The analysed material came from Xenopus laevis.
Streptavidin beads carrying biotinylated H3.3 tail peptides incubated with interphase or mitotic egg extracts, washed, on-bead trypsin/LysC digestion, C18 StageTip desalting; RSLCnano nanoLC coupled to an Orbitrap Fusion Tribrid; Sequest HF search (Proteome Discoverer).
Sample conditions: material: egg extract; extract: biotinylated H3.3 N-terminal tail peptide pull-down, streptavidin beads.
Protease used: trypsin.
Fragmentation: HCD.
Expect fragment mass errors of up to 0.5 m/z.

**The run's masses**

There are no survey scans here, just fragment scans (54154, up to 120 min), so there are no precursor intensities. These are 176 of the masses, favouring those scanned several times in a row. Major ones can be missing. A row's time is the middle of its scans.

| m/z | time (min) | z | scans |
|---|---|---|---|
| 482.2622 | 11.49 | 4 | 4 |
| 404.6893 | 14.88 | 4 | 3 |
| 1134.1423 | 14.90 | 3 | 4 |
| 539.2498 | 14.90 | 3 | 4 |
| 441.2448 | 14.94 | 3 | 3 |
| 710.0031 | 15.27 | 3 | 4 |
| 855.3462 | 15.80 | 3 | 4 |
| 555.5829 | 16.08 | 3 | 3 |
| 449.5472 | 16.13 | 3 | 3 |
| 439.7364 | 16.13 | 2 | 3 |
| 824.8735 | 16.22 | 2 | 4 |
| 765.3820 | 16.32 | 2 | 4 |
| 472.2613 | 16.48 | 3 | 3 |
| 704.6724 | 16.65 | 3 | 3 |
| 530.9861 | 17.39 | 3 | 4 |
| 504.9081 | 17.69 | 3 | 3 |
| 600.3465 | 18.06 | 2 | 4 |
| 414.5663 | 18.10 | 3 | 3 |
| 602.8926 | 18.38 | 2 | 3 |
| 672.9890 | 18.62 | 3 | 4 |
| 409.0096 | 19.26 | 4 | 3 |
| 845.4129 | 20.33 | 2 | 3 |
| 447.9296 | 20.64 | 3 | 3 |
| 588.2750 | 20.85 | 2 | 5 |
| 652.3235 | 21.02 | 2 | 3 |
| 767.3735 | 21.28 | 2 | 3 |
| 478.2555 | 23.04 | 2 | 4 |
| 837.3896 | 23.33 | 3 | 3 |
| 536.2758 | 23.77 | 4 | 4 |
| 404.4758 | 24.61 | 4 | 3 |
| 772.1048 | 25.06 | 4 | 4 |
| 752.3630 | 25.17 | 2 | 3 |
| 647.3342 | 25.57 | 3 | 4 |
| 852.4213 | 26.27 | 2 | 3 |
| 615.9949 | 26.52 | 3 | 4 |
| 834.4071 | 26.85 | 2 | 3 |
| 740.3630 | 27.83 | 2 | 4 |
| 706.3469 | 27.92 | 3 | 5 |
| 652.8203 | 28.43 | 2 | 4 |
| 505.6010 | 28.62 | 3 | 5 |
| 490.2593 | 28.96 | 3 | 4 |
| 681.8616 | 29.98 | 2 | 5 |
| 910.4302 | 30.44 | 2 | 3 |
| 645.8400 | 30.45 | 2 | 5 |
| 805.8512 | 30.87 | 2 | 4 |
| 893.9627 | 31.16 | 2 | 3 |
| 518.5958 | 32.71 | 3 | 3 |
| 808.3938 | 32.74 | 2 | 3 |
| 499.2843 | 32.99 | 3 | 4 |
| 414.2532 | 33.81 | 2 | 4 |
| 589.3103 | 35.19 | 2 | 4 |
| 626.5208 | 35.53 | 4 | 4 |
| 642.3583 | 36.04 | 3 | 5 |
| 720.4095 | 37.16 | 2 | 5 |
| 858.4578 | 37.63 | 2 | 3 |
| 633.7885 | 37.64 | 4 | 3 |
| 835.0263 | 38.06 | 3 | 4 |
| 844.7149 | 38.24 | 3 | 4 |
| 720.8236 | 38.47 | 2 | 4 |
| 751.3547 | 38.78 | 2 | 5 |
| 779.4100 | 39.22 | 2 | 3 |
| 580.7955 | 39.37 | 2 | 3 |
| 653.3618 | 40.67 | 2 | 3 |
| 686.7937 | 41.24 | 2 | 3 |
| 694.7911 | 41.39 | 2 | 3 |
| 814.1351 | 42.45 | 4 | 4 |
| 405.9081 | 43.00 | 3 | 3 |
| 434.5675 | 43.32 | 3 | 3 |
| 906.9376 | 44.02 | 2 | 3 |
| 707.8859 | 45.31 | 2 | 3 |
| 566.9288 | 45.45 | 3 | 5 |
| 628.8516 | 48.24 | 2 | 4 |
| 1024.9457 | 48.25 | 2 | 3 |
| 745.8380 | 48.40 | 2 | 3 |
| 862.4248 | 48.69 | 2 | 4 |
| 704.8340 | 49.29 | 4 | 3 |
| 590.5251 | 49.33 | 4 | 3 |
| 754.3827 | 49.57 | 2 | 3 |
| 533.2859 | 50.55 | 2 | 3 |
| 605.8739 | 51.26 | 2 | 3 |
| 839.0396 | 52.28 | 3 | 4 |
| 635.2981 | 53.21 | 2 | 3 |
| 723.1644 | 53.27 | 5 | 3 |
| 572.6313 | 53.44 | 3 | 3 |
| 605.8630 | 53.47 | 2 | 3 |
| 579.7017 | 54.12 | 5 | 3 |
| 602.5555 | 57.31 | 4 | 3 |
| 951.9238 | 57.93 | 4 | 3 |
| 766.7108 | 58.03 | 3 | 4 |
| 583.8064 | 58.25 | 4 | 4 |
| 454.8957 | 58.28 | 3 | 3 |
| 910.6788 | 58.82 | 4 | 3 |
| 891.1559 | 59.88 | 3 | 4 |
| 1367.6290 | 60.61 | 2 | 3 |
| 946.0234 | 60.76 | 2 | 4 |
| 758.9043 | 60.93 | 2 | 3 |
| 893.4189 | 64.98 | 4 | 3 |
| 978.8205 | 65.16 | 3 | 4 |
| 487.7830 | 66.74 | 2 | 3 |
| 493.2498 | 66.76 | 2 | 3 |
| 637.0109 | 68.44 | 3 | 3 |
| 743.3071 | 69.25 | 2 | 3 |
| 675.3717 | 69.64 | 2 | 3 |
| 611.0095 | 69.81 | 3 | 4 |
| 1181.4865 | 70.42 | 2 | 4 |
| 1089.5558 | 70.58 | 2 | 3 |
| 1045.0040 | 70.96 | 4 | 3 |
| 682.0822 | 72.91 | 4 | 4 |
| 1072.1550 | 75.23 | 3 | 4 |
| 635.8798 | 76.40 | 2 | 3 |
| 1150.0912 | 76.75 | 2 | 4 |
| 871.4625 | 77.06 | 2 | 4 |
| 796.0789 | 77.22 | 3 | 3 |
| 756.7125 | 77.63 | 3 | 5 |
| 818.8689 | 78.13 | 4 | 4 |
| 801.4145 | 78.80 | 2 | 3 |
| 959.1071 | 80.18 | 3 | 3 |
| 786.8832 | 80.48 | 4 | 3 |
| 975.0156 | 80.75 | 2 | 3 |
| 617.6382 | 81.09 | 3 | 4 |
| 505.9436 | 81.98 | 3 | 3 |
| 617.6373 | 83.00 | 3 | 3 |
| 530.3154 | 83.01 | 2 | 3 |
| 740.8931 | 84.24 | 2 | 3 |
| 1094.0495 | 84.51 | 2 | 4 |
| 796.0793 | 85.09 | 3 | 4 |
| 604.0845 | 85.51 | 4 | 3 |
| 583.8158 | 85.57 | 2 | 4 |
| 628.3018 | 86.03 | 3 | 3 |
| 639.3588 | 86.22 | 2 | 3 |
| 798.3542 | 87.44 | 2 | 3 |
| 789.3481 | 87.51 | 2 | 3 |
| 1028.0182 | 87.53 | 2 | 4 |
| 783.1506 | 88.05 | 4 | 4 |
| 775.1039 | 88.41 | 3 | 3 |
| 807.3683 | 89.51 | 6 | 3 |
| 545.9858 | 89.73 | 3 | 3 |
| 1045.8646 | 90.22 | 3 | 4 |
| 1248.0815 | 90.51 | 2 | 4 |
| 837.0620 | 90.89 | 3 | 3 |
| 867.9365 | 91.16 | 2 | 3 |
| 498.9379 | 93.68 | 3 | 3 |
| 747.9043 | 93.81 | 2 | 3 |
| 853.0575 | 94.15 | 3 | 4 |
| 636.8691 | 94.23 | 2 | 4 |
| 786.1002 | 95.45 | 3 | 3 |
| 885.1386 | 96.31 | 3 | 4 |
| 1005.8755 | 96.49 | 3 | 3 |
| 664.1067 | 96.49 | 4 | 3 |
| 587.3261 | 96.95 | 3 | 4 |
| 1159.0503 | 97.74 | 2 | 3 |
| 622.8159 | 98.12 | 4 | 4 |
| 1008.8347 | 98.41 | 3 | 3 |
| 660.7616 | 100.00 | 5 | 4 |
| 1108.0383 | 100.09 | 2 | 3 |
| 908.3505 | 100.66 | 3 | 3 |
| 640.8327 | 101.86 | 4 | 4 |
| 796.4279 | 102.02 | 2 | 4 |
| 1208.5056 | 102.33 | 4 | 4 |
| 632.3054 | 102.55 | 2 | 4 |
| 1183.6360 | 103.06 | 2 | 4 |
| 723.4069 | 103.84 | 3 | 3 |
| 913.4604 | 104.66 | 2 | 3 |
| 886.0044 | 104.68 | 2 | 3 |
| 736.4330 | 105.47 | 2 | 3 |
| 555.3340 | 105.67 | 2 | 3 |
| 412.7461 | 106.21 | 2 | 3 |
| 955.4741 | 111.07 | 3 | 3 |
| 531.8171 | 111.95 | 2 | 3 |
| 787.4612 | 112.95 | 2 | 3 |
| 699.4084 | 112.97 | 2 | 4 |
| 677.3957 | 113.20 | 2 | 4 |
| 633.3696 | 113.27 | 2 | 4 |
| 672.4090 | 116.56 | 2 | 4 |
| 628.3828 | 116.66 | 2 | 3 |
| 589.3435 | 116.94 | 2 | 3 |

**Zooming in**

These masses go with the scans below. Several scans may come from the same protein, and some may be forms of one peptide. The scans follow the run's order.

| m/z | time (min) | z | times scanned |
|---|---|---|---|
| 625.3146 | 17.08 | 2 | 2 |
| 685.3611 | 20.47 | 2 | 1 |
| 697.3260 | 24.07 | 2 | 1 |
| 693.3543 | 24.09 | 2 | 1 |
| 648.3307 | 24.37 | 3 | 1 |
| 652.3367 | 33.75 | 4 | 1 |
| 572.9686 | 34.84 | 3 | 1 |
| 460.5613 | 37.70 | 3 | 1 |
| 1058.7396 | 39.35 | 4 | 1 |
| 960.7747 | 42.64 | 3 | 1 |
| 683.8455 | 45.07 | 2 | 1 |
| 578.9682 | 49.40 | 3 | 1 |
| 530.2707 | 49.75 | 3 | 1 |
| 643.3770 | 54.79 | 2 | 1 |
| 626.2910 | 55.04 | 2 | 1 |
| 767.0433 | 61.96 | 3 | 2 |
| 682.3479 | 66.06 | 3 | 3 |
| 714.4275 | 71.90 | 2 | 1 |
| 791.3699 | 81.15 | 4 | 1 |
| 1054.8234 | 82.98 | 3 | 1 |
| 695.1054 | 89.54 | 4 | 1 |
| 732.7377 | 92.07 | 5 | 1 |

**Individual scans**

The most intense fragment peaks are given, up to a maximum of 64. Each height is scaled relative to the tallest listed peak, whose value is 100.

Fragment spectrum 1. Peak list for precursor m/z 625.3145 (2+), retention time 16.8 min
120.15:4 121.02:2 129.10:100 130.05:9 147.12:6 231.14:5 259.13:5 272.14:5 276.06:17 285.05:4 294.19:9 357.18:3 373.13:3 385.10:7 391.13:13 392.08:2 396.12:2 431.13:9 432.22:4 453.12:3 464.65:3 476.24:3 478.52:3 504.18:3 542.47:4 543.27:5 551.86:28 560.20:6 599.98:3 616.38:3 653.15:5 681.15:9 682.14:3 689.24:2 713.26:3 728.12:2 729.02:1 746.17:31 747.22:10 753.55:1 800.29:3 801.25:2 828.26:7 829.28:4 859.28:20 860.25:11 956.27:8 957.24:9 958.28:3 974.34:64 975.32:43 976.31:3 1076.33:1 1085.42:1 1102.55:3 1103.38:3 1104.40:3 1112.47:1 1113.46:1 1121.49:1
Call: FKDLGEEHFK [near certain]
Protein: Albumin (ALB, P02769, Bos taurus), a common contaminant
Fragment annotation: 129.10 = y1-H2O; 974.34 = y8; 975.32 = y8 isotope; 746.17 = y6; 551.86 = y9^2+; 859.28 = y7; 276.06 = b2; 391.13 = b3; 860.25 = y7 isotope; 747.22 = y6 isotope; 431.13 = y3; 294.19 = y2; 957.24 = y8-NH3; 956.27 = b8; 560.20 = y4; 147.12 = y1; 259.13 = b2-NH3; 432.22 = y3 isotope; 373.13 = b3-H2O; 504.18 = b4; 1102.55 = y9; 616.38 = p-H2O^2+; 1103.38 = b9; 476.24 = a4; 958.28 = y8-NH3 isotope; 392.08 = b3 isotope; 689.24 = y5

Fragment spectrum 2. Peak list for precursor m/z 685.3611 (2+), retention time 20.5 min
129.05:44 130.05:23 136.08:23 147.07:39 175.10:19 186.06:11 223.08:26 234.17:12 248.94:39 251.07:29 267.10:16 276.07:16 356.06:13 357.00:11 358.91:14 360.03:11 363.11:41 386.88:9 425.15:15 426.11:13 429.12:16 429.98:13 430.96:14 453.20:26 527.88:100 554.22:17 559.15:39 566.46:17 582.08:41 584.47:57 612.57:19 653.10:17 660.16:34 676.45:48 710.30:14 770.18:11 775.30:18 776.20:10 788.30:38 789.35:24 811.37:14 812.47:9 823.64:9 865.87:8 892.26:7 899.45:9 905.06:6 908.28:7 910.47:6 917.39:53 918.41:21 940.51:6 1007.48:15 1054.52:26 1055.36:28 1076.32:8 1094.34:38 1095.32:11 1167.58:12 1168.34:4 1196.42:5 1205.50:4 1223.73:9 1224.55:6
Call: CVLHEKTPVSEK [near certain]
Protein: Albumin (ALB, P02769, Bos taurus), a common contaminant
Fragment annotation: 527.88 = y9^2+; 584.47 = y10^2+; 917.39 = y8; 676.45 = p-H2O^2+; 129.05 = y1-H2O; 363.11 = y3; 582.08 = b5; 559.15 = y5; 147.07 = y1; 788.30 = y7; 1094.34 = b10; 660.16 = y6; 453.20 = b4; 1054.52 = y9; 789.35 = y7 isotope; 918.41 = y8 isotope; 175.10 = a2; 554.22 = a5; 276.07 = y2; 1007.48 = b9; 425.15 = a4; 710.30 = b6; 811.37 = b7; 1167.58 = y10; 1095.32 = b10 isotope; 899.45 = y8-H2O; 812.47 = b7 isotope; 1076.32 = b10-H2O; 908.28 = b8; 1205.50 = b11-H2O

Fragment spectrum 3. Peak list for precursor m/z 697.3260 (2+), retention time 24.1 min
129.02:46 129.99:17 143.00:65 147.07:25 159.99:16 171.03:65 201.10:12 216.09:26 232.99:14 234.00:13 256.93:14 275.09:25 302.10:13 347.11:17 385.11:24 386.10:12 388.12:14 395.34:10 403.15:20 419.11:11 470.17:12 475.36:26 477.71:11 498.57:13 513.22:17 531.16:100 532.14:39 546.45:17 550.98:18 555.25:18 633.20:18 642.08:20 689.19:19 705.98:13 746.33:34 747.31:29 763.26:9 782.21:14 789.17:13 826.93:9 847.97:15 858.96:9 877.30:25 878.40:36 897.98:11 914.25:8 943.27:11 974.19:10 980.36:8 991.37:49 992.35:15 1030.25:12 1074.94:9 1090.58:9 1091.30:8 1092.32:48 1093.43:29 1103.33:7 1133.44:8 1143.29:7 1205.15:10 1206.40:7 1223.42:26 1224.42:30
Call: AVMTNMSQPTADK [near certain]
Protein: Arf-GAP domain and FG repeat-containing protein 1 (agfg1.S, A0A8J1KT38)
Fragment annotation: 531.16 = y5; 143.00 = a2; 171.03 = b2; 991.37 = y9; 1092.32 = y10; 129.02 = y1-H2O; 532.14 = y5 isotope; 746.33 = y7; 1093.43 = y10 isotope; 1223.42 = y11; 877.30 = y8; 147.07 = y1; 385.11 = b4-H2O; 403.15 = b4; 513.22 = y5-H2O; 992.35 = y9 isotope; 302.10 = b3; 943.27 = b9-NH3; 1206.40 = y11-NH3

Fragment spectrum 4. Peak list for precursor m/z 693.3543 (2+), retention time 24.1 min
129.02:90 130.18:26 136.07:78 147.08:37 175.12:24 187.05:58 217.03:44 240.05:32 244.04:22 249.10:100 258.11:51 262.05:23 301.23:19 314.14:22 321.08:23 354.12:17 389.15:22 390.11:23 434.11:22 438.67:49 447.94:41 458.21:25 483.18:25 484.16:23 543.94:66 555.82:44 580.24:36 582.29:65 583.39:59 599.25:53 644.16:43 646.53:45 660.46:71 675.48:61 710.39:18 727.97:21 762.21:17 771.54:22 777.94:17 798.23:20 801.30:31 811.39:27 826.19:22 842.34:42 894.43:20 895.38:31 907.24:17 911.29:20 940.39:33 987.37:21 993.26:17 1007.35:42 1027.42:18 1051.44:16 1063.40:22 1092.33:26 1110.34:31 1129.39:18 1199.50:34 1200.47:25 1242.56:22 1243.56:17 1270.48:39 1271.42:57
Call: SEPLRSGVNSTAAP [near certain]
Protein: RING-type E3 ubiquitin transferase (XELAEV_18025310mg, A0A974D1R0)
Fragment annotation: 187.05 = y2; 258.11 = y3; 217.03 = b2; 1270.48 = b13; 1199.50 = b12; 940.39 = b9; 240.05 = y3-H2O; 1200.47 = b12 isotope; 1242.56 = a13; 314.14 = b3; 1027.42 = b10; 710.39 = b7-NH3

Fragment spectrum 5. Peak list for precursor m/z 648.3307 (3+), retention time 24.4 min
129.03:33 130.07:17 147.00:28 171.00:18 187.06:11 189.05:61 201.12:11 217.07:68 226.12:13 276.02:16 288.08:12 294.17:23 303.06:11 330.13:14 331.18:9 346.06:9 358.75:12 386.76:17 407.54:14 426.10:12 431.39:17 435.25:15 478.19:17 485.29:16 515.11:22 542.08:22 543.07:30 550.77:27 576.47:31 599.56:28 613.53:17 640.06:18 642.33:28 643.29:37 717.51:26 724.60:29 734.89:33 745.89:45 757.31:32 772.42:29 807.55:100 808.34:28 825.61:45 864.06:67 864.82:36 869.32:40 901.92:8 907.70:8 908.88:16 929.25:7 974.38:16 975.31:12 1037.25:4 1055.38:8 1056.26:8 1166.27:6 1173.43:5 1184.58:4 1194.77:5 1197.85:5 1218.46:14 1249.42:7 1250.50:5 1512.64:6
Compared with scan 1, the neutral mass is about 693.36 Da heavier. Recurring here: scan 1's y1, y2, y3 and y8. Shifted by that mass: that scan's b4 to 1197.85 (b10 here).
Call: SEIAHRFKDLGEEHFK [near certain]
Protein: Albumin (ALB, P02769, Bos taurus), a common contaminant
Fragment annotation: 807.55 = y13^2+; 217.07 = b2; 864.06 = y14^2+; 189.05 = a2; 825.61 = b14^2+; 129.03 = y1-H2O; 757.31 = b13^2+; 576.47 = y14^3+; 543.07 = b9^2+; 147.00 = y1; 642.33 = p-H2O^3+; 599.56 = b10^2+; 550.77 = b14^3+; 294.17 = y2; 515.11 = y12^3+; 431.39 = y3; 485.29 = b8^2+; 974.38 = y8; 276.02 = y2-H2O; 330.13 = b3; 975.31 = y8 isotope; 201.12 = b4^2+; 1249.42 = y10; 1512.64 = b13; 1197.85 = b10; 1250.50 = y10 isotope

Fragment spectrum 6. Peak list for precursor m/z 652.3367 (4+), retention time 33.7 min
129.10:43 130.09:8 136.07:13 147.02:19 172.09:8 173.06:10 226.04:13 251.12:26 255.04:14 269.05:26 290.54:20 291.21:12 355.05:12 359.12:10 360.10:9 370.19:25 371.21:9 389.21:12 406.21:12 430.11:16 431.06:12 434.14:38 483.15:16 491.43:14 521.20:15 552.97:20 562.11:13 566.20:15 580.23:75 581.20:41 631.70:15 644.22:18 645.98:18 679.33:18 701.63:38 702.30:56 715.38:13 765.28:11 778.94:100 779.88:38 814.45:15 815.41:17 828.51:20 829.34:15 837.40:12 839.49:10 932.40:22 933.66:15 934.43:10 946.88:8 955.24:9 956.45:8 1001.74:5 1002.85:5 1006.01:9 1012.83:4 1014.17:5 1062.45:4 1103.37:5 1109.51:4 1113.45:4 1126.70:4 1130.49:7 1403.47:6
Call: LHSVHQHYQSAGGPGVNGTVPLTHI [near certain]
Protein: Transcription factor Sox-3-B (sox3-b, Q5FWM3)
Fragment annotation: 778.94 = b15^2+; 580.23 = y5; 702.30 = b6; 701.63 = b13^2+; 269.05 = y2; 251.12 = b2; 370.19 = y3; 828.51 = b16^2+; 290.54 = y5^2+; 679.33 = y6; 483.15 = y4; 631.70 = y13^2+; 566.20 = b9^2+; 136.07 = immonium Y; 837.40 = y8; 839.49 = b7; 1130.49 = b9; 1014.17 = b20^2+; 1113.45 = b9-NH3; 1062.45 = b21^2+

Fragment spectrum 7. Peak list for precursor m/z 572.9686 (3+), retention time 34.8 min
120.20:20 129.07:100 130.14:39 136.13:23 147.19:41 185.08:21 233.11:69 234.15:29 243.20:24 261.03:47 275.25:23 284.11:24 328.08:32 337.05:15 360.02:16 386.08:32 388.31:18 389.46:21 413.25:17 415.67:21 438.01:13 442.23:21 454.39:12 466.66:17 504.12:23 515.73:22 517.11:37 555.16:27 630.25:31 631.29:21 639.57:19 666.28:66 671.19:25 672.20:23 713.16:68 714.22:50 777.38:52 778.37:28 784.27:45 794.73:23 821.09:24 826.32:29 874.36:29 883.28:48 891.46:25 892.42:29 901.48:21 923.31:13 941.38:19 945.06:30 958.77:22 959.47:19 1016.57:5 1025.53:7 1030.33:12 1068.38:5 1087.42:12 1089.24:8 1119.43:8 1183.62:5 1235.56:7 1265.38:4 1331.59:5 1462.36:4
Call: KADAPDDLNFLNQKK [near certain]
Protein: Eukaryotic translation initiation factor 2 subunit 2 (eif2s2.S, Q3KQE0)
Fragment annotation: 129.07 = y1-H2O; 713.16 = b7; 666.28 = y11^2+; 777.38 = y6; 147.19 = y1; 517.11 = y4; 386.08 = b4; 630.25 = y5; 826.32 = b8; 874.36 = y7-NH3; 778.37 = y6 isotope; 891.46 = y7; 275.25 = y2; 794.73 = y14^2+; 923.31 = b9-NH3; 1087.42 = b10; 1119.43 = y9; 1331.59 = y11; 1183.62 = b11-NH3

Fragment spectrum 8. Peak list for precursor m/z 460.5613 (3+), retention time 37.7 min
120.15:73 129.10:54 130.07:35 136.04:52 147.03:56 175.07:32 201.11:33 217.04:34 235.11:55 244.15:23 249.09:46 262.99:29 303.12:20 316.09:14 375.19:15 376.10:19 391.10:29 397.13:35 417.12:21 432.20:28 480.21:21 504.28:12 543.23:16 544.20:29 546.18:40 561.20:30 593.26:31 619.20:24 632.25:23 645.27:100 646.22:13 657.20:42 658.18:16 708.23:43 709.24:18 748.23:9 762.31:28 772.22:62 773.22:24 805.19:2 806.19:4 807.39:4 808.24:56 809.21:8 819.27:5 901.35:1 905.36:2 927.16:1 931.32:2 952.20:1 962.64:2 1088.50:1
Call: KFDLDEAEEGVK [near certain]
Protein: Eukaryotic translation initiation factor 2 subunit 2 (eif2s2.S, Q3KQE0)
Fragment annotation: 120.15 = immonium F; 147.03 = y1; 129.10 = y1-H2O; 561.20 = y5; 391.10 = b3; 432.20 = y4; 619.20 = b5; 632.25 = y6; 303.12 = y3; 543.23 = y5-H2O; 504.28 = b4; 748.23 = b6; 819.27 = b7

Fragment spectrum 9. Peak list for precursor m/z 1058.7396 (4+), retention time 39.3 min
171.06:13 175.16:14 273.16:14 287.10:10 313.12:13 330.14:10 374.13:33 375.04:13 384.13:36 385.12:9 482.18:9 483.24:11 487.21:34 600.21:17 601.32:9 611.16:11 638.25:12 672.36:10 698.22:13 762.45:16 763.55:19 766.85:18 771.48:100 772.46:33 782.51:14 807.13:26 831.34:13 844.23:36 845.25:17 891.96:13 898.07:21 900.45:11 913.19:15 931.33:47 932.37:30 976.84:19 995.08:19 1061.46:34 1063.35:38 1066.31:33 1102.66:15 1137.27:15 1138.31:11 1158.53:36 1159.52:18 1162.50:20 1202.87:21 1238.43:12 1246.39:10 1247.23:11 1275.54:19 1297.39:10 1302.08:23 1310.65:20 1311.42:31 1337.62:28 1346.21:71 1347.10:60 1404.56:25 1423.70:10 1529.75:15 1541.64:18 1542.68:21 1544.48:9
Call: SNQSNKYEDPASNSEVTHSQSNSQAPTGQVQSDEIIAQR [very likely]
Protein: Uncharacterized protein LOC108707872 (LOC108707872, A0A8J0UC80)
Fragment annotation: 771.48 = y14^2+; 1346.21 = b25^2+; 931.33 = y8; 844.23 = y7; 1158.53 = y10; 487.21 = y4; 1066.31 = b9; 374.13 = y3; 932.37 = y8 isotope; 1202.87 = b22^2+; 1310.65 = b24^2+; 995.08 = b18^2+; 1159.52 = y10 isotope; 1541.64 = y14; 600.21 = y5; 845.25 = y7 isotope; 1102.66 = b20^2+; 175.16 = y1; 831.34 = b23^3+; 1246.39 = b23^2+; 672.36 = y12^2+; 330.14 = b3 or b6^2+

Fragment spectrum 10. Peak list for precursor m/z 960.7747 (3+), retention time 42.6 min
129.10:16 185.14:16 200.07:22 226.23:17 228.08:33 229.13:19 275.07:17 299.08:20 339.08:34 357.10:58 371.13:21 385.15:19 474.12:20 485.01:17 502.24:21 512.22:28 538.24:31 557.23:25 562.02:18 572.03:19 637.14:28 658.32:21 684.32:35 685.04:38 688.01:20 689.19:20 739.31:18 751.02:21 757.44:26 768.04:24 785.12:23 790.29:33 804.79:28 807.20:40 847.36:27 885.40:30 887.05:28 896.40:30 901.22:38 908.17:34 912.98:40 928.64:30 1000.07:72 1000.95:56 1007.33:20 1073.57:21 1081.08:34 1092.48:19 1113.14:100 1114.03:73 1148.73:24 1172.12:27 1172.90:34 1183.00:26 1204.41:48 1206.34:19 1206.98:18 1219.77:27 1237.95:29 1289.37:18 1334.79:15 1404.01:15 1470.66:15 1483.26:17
Call: none found

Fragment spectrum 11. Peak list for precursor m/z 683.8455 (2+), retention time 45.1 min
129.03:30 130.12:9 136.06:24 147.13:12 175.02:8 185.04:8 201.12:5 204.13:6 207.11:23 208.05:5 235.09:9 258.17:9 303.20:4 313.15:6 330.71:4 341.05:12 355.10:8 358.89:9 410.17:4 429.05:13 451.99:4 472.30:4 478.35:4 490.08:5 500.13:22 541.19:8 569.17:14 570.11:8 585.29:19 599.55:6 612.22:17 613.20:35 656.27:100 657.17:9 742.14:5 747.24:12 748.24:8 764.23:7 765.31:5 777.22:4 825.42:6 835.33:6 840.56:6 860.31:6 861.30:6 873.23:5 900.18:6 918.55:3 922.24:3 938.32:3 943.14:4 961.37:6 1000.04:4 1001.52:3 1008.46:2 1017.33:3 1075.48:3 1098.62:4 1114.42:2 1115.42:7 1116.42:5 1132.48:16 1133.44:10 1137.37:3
Call: AYGNTIQELTEK [near certain]
Protein: Uncharacterized protein LOC108707872 (LOC108707872, A0A8J0UC80)
Fragment annotation: 129.03 = y1-H2O; 136.06 = immonium Y; 207.11 = a2; 1132.48 = y10; 147.13 = y1; 747.24 = y6; 1133.44 = y10 isotope; 258.17 = y2-H2O; 235.09 = b2; 1115.42 = y10-NH3; 961.37 = y8; 1116.42 = y10-NH3 isotope; 1075.48 = y9; 1114.42 = y10-H2O

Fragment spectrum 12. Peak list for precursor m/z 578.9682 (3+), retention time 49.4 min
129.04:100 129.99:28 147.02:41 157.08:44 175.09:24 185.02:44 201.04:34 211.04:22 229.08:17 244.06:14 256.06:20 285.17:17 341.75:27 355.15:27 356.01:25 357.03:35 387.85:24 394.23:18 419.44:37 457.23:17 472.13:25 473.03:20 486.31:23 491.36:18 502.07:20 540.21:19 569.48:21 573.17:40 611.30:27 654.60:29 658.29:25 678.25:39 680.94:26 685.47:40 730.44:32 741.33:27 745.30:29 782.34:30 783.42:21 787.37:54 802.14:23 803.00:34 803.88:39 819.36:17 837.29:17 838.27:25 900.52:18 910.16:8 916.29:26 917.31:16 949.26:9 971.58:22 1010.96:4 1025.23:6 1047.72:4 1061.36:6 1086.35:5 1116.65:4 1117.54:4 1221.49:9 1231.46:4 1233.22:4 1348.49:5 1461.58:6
Against scan 8, this peptide measures about 355.22 Da heavier. Shared peaks include that scan's b7 and y1. Shifted by that mass: scan 8's y3 to 658.29 (y6 here), y4 to 787.37 (y7 here), y5 to 916.29 (y8 here).
Call: KFDLDEAEEGVKNLK [near certain]
Protein: Eukaryotic translation initiation factor 2 subunit 2 (eif2s2.S, Q3KQE0)
Fragment annotation: 129.04 = y1-H2O; 787.37 = y7; 147.02 = y1; 573.17 = p-H2O^3+; 803.88 = y14^2+; 730.44 = y13^2+; 916.29 = y8; 658.29 = y6; 502.07 = y4; 394.23 = y7^2+; 819.36 = b7; 917.31 = y8 isotope; 1231.46 = y11; 1117.54 = b10-NH3; 1116.65 = y10

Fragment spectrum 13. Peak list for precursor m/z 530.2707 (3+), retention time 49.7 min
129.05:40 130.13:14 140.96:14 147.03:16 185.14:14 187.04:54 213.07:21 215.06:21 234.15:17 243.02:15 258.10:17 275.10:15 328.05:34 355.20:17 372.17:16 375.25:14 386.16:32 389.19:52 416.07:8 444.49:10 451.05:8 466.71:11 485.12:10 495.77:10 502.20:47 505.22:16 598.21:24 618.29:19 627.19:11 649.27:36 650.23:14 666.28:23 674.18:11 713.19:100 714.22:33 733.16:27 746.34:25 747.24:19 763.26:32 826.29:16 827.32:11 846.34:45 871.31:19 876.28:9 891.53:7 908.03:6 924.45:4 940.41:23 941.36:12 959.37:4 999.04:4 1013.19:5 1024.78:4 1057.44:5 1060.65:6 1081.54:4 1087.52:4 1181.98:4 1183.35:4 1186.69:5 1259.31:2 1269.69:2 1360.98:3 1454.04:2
Compared with scan 7, the neutral mass is about 128.09 Da lighter. Shared peaks include scan 7's b4, b7, b8, b10 and y1. Shifted by that mass: that scan's y4 to 389.19 (y3 here), y5 to 502.20 (y4 here), y6 to 649.27 (y5 here), y7 to 763.26 (y6 here).
Call: KADAPDDLNFLNQK [near certain]
Protein: Eukaryotic translation initiation factor 2 subunit 2 (eif2s2.S, Q3KQE0)
Fragment annotation: 713.19 = b7; 389.19 = y3; 502.20 = y4; 129.05 = y1-H2O; 649.27 = y5; 714.22 = b7 isotope; 386.16 = b4; 763.26 = y6; 746.34 = y6-NH3; 598.21 = b6; 940.41 = b9; 258.10 = y2-NH3; 826.29 = b8; 147.03 = y1; 372.17 = y3-NH3; 275.10 = y2; 650.23 = y5 isotope; 941.36 = b9 isotope; 827.32 = b8 isotope; 485.12 = y4-NH3; 876.28 = y7; 1087.52 = b10

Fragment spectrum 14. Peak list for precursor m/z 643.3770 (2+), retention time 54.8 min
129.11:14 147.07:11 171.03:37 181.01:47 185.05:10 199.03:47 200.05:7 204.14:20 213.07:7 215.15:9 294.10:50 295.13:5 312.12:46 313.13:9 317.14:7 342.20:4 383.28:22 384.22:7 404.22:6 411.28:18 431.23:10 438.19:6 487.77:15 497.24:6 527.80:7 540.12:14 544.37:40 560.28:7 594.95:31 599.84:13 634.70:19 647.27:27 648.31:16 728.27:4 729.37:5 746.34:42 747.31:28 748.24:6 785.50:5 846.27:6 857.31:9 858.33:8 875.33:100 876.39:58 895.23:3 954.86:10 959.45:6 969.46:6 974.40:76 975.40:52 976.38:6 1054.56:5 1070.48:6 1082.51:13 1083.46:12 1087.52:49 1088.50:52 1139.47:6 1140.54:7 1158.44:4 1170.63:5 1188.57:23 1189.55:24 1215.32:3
Call: PTLVEVSRSLGK [near certain]
Protein: Albumin (ALB, P02769, Bos taurus), a common contaminant
Fragment annotation: 875.33 = y8; 974.40 = y9; 876.39 = y8 isotope; 975.40 = y9 isotope; 294.10 = b3-H2O; 1087.52 = y10; 181.01 = b2-H2O; 199.03 = b2; 312.12 = b3; 746.34 = y7; 544.37 = y10^2+; 171.03 = a2; 594.95 = y11^2+; 647.27 = y6; 1188.57 = y11; 383.28 = a4; 204.14 = y2; 411.28 = b4; 487.77 = y9^2+; 540.12 = b5; 1082.51 = b10; 147.07 = y1; 857.31 = y8-H2O; 560.28 = y5; 317.14 = y3; 404.22 = y4; 1139.47 = b11; 969.46 = b9; 438.19 = y8^2+; 1070.48 = y10-NH3; 1054.56 = a10; 729.37 = y7-NH3; 1170.63 = y11-H2O; 728.27 = y7-H2O

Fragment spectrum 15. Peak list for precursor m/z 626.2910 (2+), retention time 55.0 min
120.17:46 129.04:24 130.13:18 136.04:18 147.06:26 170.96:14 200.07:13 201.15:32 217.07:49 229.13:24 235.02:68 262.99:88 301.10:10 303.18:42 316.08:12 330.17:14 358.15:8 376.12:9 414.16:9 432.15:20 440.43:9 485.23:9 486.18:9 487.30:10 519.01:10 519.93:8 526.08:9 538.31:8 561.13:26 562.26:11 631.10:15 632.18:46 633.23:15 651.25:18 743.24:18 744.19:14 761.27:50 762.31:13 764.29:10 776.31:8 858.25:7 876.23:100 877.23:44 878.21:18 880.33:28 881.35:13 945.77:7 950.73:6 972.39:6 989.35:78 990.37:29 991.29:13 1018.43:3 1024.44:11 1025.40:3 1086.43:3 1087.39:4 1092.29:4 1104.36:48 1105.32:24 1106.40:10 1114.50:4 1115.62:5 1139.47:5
Relative to scan 8, this peptide measures about 128.09 Da lighter. Shared peaks include that scan's y1, y3, y4, y5 and y6. Shifted by that mass: scan 8's b3 to 262.99 (b2 here), b4 to 376.12 (b3 here).
Call: FDLDEAEEGVK [near certain]
Protein: Eukaryotic translation initiation factor 2 subunit 2 (eif2s2.S, Q3KQE0)
Fragment annotation: 876.23 = y8; 262.99 = b2; 989.35 = y9; 235.02 = a2; 761.27 = y7; 1104.36 = y10; 632.18 = y6; 877.23 = y8 isotope; 303.18 = y3; 990.37 = y9 isotope; 561.13 = y5; 147.06 = y1; 129.04 = y1-H2O; 229.13 = y2-NH3; 432.15 = y4; 743.24 = y7-H2O; 633.23 = y6 isotope; 762.31 = y7 isotope; 562.26 = y5 isotope; 376.12 = b3; 414.16 = y4-H2O; 358.15 = b3-H2O; 858.25 = y8-H2O; 972.39 = y9-NH3; 1086.43 = y10-H2O

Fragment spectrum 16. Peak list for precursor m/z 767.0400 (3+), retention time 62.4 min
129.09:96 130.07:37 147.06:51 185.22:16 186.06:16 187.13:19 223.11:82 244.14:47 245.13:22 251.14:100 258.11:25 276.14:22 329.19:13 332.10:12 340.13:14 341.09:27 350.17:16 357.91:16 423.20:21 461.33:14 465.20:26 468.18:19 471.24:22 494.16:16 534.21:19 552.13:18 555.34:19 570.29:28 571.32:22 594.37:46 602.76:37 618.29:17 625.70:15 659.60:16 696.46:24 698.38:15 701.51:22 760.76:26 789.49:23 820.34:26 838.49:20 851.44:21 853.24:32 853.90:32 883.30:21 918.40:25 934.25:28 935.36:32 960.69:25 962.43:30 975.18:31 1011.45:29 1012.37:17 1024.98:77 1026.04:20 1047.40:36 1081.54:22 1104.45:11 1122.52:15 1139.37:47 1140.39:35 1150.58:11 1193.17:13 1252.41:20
Call: HLVDEPQ[Deamidated]NLIKQNCDQFEK [likely] / HLVDEPQN[Deamidated]LIKQNCDQFEK [long shot]
Too few site-determining ions to place the modification firmly.
Protein: Albumin (ALB, P02769, Bos taurus), a common contaminant
Fragment annotation (top candidate): 251.14 = b2; 129.09 = y1-H2O; 223.11 = a2; 1024.98 = y17^2+; 147.06 = y1; 1139.37 = y9; 594.37 = b5; 1047.40 = b9; 1140.39 = y9 isotope; 853.90 = y14^2+; 975.18 = y16^2+; 1011.45 = y8; 934.25 = b8; 570.29 = y9^2+; 820.34 = b7; 465.20 = b4; 258.11 = y2-H2O; 918.40 = y15^2+; 276.14 = y2; 1081.54 = y18^2+; 883.30 = y7; 423.20 = y3; 1252.41 = y10; 534.21 = y4-NH3; 350.17 = b3; 494.16 = y12^3+; 332.10 = b3-H2O

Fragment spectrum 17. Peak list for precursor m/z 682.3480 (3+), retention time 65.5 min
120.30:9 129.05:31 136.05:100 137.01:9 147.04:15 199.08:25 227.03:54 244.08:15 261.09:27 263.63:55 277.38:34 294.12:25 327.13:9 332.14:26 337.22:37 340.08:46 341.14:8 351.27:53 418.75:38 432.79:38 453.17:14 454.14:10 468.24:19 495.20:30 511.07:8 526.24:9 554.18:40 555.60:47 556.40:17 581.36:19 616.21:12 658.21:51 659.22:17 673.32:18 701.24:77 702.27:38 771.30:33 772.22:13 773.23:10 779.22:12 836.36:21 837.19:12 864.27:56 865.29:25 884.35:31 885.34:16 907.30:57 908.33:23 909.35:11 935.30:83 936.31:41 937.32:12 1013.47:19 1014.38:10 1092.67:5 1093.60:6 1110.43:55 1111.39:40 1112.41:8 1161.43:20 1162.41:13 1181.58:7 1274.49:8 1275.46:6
Call: RHPYFYAPELLYYANK [near certain]
Protein: Albumin (ALB, P02769, Bos taurus), a common contaminant
Fragment annotation: 136.05 = immonium Y; 935.30 = b7; 701.24 = b5; 864.27 = b6; 1110.43 = y9; 351.27 = b5^2+; 658.21 = y5; 555.60 = y9^2+; 936.31 = b7 isotope; 554.18 = b4; 1111.39 = y9 isotope; 432.79 = b6^2+; 702.27 = b5 isotope; 771.30 = y6; 129.05 = a1 or y1-H2O; 884.35 = y7; 495.20 = y4; 261.09 = y2; 332.14 = y3; 865.29 = b6 isotope; 294.12 = b2; 836.36 = a6; 1161.43 = b9; 468.24 = b7^2+; 1013.47 = y8; 581.36 = b9^2+; 673.32 = y11^2+ or a5; 659.22 = y5 isotope; 885.34 = y7 isotope; 147.04 = y1; 244.08 = y2-NH3; 772.22 = y6 isotope; 1162.41 = b9 isotope; 1014.38 = y8 isotope; 1274.49 = b10; 1181.58 = y10; 1093.60 = y9-NH3; 1275.46 = b10 isotope

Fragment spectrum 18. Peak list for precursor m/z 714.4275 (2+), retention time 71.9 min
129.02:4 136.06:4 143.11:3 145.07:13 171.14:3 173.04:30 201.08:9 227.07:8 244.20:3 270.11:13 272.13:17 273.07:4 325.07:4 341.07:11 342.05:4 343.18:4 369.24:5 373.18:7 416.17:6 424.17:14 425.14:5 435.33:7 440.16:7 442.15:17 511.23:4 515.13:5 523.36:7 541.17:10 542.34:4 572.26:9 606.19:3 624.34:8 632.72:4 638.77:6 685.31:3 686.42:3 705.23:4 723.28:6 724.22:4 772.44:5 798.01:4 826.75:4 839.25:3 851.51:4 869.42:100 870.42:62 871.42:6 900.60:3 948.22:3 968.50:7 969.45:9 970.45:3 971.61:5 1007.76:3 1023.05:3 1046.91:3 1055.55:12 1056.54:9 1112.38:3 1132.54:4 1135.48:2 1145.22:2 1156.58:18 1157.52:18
Call: TAVTSVPSIGVGIVK [near certain]
Protein: Transmembrane protein 263-A (tmem263-a, Q640X6) (or a close relative)
Fragment annotation: 869.42 = y9; 870.42 = y9 isotope; 173.04 = b2; 1156.58 = y12; 272.13 = b3; 442.15 = b5-H2O; 145.07 = a2; 1055.55 = y11; 341.07 = y3-H2O; 541.17 = b6-H2O; 572.26 = y6; 1056.54 = y11 isotope; 968.50 = y10; 373.18 = b4; 435.33 = y9^2+; 416.17 = y4; 772.44 = y8; 515.13 = y5; 343.18 = y7^2+; 129.02 = y1-H2O; 542.34 = b6-H2O isotope; 851.51 = y9-H2O; 244.20 = a3; 685.31 = y7

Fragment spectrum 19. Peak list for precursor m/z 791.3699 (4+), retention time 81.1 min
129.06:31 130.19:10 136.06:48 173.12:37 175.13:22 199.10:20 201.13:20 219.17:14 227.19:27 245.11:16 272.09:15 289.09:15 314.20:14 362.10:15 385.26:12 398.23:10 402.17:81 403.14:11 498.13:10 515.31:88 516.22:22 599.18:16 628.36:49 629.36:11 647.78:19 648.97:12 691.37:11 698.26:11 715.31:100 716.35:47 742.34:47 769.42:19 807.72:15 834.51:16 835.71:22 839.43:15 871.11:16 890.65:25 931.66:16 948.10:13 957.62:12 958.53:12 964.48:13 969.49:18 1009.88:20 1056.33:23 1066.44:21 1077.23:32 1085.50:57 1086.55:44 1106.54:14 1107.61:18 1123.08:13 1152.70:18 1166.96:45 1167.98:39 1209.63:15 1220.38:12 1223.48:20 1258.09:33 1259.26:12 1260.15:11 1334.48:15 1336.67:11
Call: VGTRCC[Trioxidation]TKPESERMPCTEDYLSLILNR [long shot] / VGTRC[Trioxidation]CTKPESERMPCTEDYLSLILNR [long shot] / VGTRCCTKPESERMPC[Trioxidation]TEDYLSLILNR [long shot]
Too few site-determining ions to place the modification firmly.
Protein: Albumin (ALB, P02769, Bos taurus), a common contaminant
Fragment annotation (top candidate): 715.31 = y6; 515.31 = y4; 402.17 = y3; 1085.50 = y18^2+; 628.36 = y5; 136.06 = immonium Y; 716.35 = y6 isotope; 129.06 = a2; 175.13 = y1; 516.22 = y4 isotope; 834.51 = y14^2+; 272.09 = y2-NH3; 289.09 = y2; 1106.54 = y9; 964.48 = b17^2+; 385.26 = b7^2+ or y3-NH3; 629.36 = y5 isotope; 1336.67 = y11; 403.14 = y3 isotope

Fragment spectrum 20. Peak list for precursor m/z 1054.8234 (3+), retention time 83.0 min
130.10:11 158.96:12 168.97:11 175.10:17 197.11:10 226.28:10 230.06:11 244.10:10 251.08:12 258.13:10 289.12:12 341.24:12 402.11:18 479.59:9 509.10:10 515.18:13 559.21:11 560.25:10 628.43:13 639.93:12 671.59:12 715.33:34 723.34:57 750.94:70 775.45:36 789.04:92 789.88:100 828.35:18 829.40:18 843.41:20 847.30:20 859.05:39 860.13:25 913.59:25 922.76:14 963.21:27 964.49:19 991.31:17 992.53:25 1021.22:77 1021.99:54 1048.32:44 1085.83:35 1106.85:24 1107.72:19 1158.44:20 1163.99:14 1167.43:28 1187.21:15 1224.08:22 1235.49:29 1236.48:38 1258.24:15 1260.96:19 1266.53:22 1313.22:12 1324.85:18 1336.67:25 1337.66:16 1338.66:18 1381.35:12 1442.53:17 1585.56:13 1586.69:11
Call: VGTRCCTKPESERMPC[Trioxidation]TEDYLSLILNR [likely] / VGTRC[Trioxidation]CTKPESERMPCTEDYLSLILNR [long shot] / VGTRCC[Trioxidation]TKPESERMPCTEDYLSLILNR [long shot]
Too few site-determining ions to place the modification firmly.
Protein: Albumin (ALB, P02769, Bos taurus), a common contaminant
Fragment annotation (top candidate): 789.88 = b14^2+; 715.33 = y6; 1235.49 = y10; 1336.67 = y11; 964.49 = b17^2+; 829.40 = b15-H2O^2+; 402.11 = y3; 828.35 = y7; 1324.85 = b23^2+; 175.10 = y1; 1337.66 = y11 isotope; 628.43 = y5; 515.18 = y4; 289.12 = y2; 1381.35 = b24^2+; 230.06 = a3; 258.13 = b3

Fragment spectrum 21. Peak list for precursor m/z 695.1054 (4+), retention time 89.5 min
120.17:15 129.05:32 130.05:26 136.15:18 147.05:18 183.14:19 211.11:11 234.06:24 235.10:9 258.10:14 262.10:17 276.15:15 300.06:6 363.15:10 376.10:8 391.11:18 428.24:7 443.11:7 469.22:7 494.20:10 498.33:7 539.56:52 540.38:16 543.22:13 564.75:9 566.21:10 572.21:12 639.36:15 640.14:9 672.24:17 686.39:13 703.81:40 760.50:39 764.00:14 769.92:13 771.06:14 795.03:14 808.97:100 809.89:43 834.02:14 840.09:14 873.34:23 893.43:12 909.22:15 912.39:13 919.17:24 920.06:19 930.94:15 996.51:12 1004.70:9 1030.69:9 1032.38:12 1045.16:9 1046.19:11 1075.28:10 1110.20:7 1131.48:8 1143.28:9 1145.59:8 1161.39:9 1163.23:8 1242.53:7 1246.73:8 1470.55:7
Call: NFEVKADDLEPIEELGRGAYGVVEK [very likely]
Protein: mitogen-activated protein kinase kinase (XELAEV_18046393mg, A0A974BSV6)
Fragment annotation: 808.97 = y15^2+; 539.56 = y15^3+; 703.81 = y13^2+; 760.50 = y14^2+; 129.05 = y1-H2O; 234.06 = a2; 873.34 = y16^2+; 136.15 = immonium Y; 391.11 = b3; 147.05 = y1; 672.24 = b6-NH3; 262.10 = b2; 639.36 = y12^2+; 276.15 = y2; 120.17 = immonium F; 258.10 = y2-H2O; 686.39 = b12^2+; 1032.38 = b9; 363.15 = a3; 1161.39 = b10; 1045.16 = y19^2+; 1131.48 = y11-NH3; 1242.53 = b23-H2O^2+

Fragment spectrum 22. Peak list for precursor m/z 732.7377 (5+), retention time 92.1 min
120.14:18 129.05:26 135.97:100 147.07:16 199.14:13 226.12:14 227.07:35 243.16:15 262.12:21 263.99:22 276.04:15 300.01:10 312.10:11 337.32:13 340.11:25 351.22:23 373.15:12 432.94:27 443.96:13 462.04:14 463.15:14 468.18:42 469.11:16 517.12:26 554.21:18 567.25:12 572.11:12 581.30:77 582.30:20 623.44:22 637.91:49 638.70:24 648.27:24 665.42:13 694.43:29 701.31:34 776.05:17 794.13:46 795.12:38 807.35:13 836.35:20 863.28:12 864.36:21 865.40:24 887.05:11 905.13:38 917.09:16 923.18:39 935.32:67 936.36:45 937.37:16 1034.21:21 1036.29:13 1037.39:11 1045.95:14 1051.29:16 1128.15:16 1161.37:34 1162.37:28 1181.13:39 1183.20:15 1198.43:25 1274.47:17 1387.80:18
Against scan 17, the neutral mass is about 1614.63 Da heavier. Recurring here: that scan's b6, b6^2+, b7, b7^2+, b9, b9^2+, b10 and y1.
Call: RHPYFYAPELLYYANKYNGVFQECCQAEDK [near certain]
Protein: Albumin (ALB, P02769, Bos taurus), a common contaminant
Fragment annotation: 135.97 = immonium Y; 581.30 = b9^2+; 935.32 = b7; 637.91 = b10^2+; 936.36 = b7 isotope; 468.18 = b7^2+; 1181.13 = b19^2+; 701.31 = b5; 1161.37 = b9; 694.43 = b11^2+; 1162.37 = b9 isotope; 432.94 = b6^2+; 129.05 = a1 or y1-H2O; 351.22 = b5^2+; 262.12 = y2; 864.36 = b6; 836.35 = a6; 554.21 = b4; 1387.80 = b11; 120.14 = immonium F; 1274.47 = b10; 776.05 = b12^2+; 147.07 = y1; 276.04 = b2-H2O; 463.15 = y8^2+; 462.04 = y4; 1036.29 = y9-NH3 or y26^3+; 373.15 = b3-H2O or y3-H2O

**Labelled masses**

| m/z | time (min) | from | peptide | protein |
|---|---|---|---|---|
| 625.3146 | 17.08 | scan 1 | FKDLGEEHFK | ALB of Bos taurus, a contaminant |
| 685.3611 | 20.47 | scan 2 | CVLHEKTPVSEK | ALB of Bos taurus, a contaminant |
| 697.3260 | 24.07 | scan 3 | AVMTNMSQPTADK | agfg1.S |
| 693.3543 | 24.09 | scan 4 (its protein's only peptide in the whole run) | SEPLRSGVNSTAAP | RING-type E3 ubiquitin transferase (A0A974D1R0) (rests on one peptide) |
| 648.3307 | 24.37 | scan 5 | SEIAHRFKDLGEEHFK | ALB of Bos taurus, a contaminant |
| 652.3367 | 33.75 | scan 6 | LHSVHQHYQSAGGPGVNGTVPLTHI | sox3-b |
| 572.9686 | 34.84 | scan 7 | KADAPDDLNFLNQKK | eif2s2.S |
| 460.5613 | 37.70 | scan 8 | KFDLDEAEEGVK | eif2s2.S |
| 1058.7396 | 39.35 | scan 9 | SNQSNKYEDPASNSEVTHSQSNSQAPTGQVQSDEIIAQR | Uncharacterized protein LOC108707872 (A0A8J0UC80) |
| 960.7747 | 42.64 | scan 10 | not assigned | - |
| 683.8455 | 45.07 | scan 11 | AYGNTIQELTEK | Uncharacterized protein LOC108707872 (A0A8J0UC80) |
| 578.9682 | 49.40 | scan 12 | KFDLDEAEEGVKNLK | eif2s2.S |
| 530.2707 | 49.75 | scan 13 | KADAPDDLNFLNQK | eif2s2.S |
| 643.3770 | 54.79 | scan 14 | PTLVEVSRSLGK | ALB of Bos taurus, a contaminant |
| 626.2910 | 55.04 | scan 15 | FDLDEAEEGVK | eif2s2.S |
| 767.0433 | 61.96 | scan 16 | HLVDEPQ[Deamidated]NLIKQNCDQFEK (site uncertain) | ALB of Bos taurus, a contaminant |
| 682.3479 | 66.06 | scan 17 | RHPYFYAPELLYYANK | ALB of Bos taurus, a contaminant |
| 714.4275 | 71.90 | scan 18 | TAVTSVPSIGVGIVK | tmem263-a (or a close relative) |
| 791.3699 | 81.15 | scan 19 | VGTRCC[Trioxidation]TKPESERMPCTEDYLSLILNR (site uncertain) | ALB of Bos taurus, a contaminant |
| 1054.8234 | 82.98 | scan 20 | VGTRCCTKPESERMPC[Trioxidation]TEDYLSLILNR (site uncertain) | ALB of Bos taurus, a contaminant |
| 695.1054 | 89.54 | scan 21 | NFEVKADDLEPIEELGRGAYGVVEK | mitogen-activated protein kinase kinase (A0A974BSV6) |
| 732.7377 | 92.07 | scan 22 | RHPYFYAPELLYYANKYNGVFQECCQAEDK | ALB of Bos taurus, a contaminant |

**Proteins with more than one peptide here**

- Scans 1, 2, 5, 14, 16, 17, 19, 20 and 22: 8 peptides of Albumin (ALB, P02769, Bos taurus), a common contaminant. These scans cover residues 29-44, 168-197, 402-420, 444-482 and 484-495 of its 607 residues.
- Scans 7, 8, 12, 13 and 15: 5 peptides of Eukaryotic translation initiation factor 2 subunit 2 (eif2s2.S, Q3KQE0). These scans cover residues 65-79 and 86-100 of its 332 residues.
- Scans 9 and 11: 2 peptides of Uncharacterized protein LOC108707872 (LOC108707872, A0A8J0UC80). These scans cover residues 1752-1790 and 4790-4801 of its 4909 residues.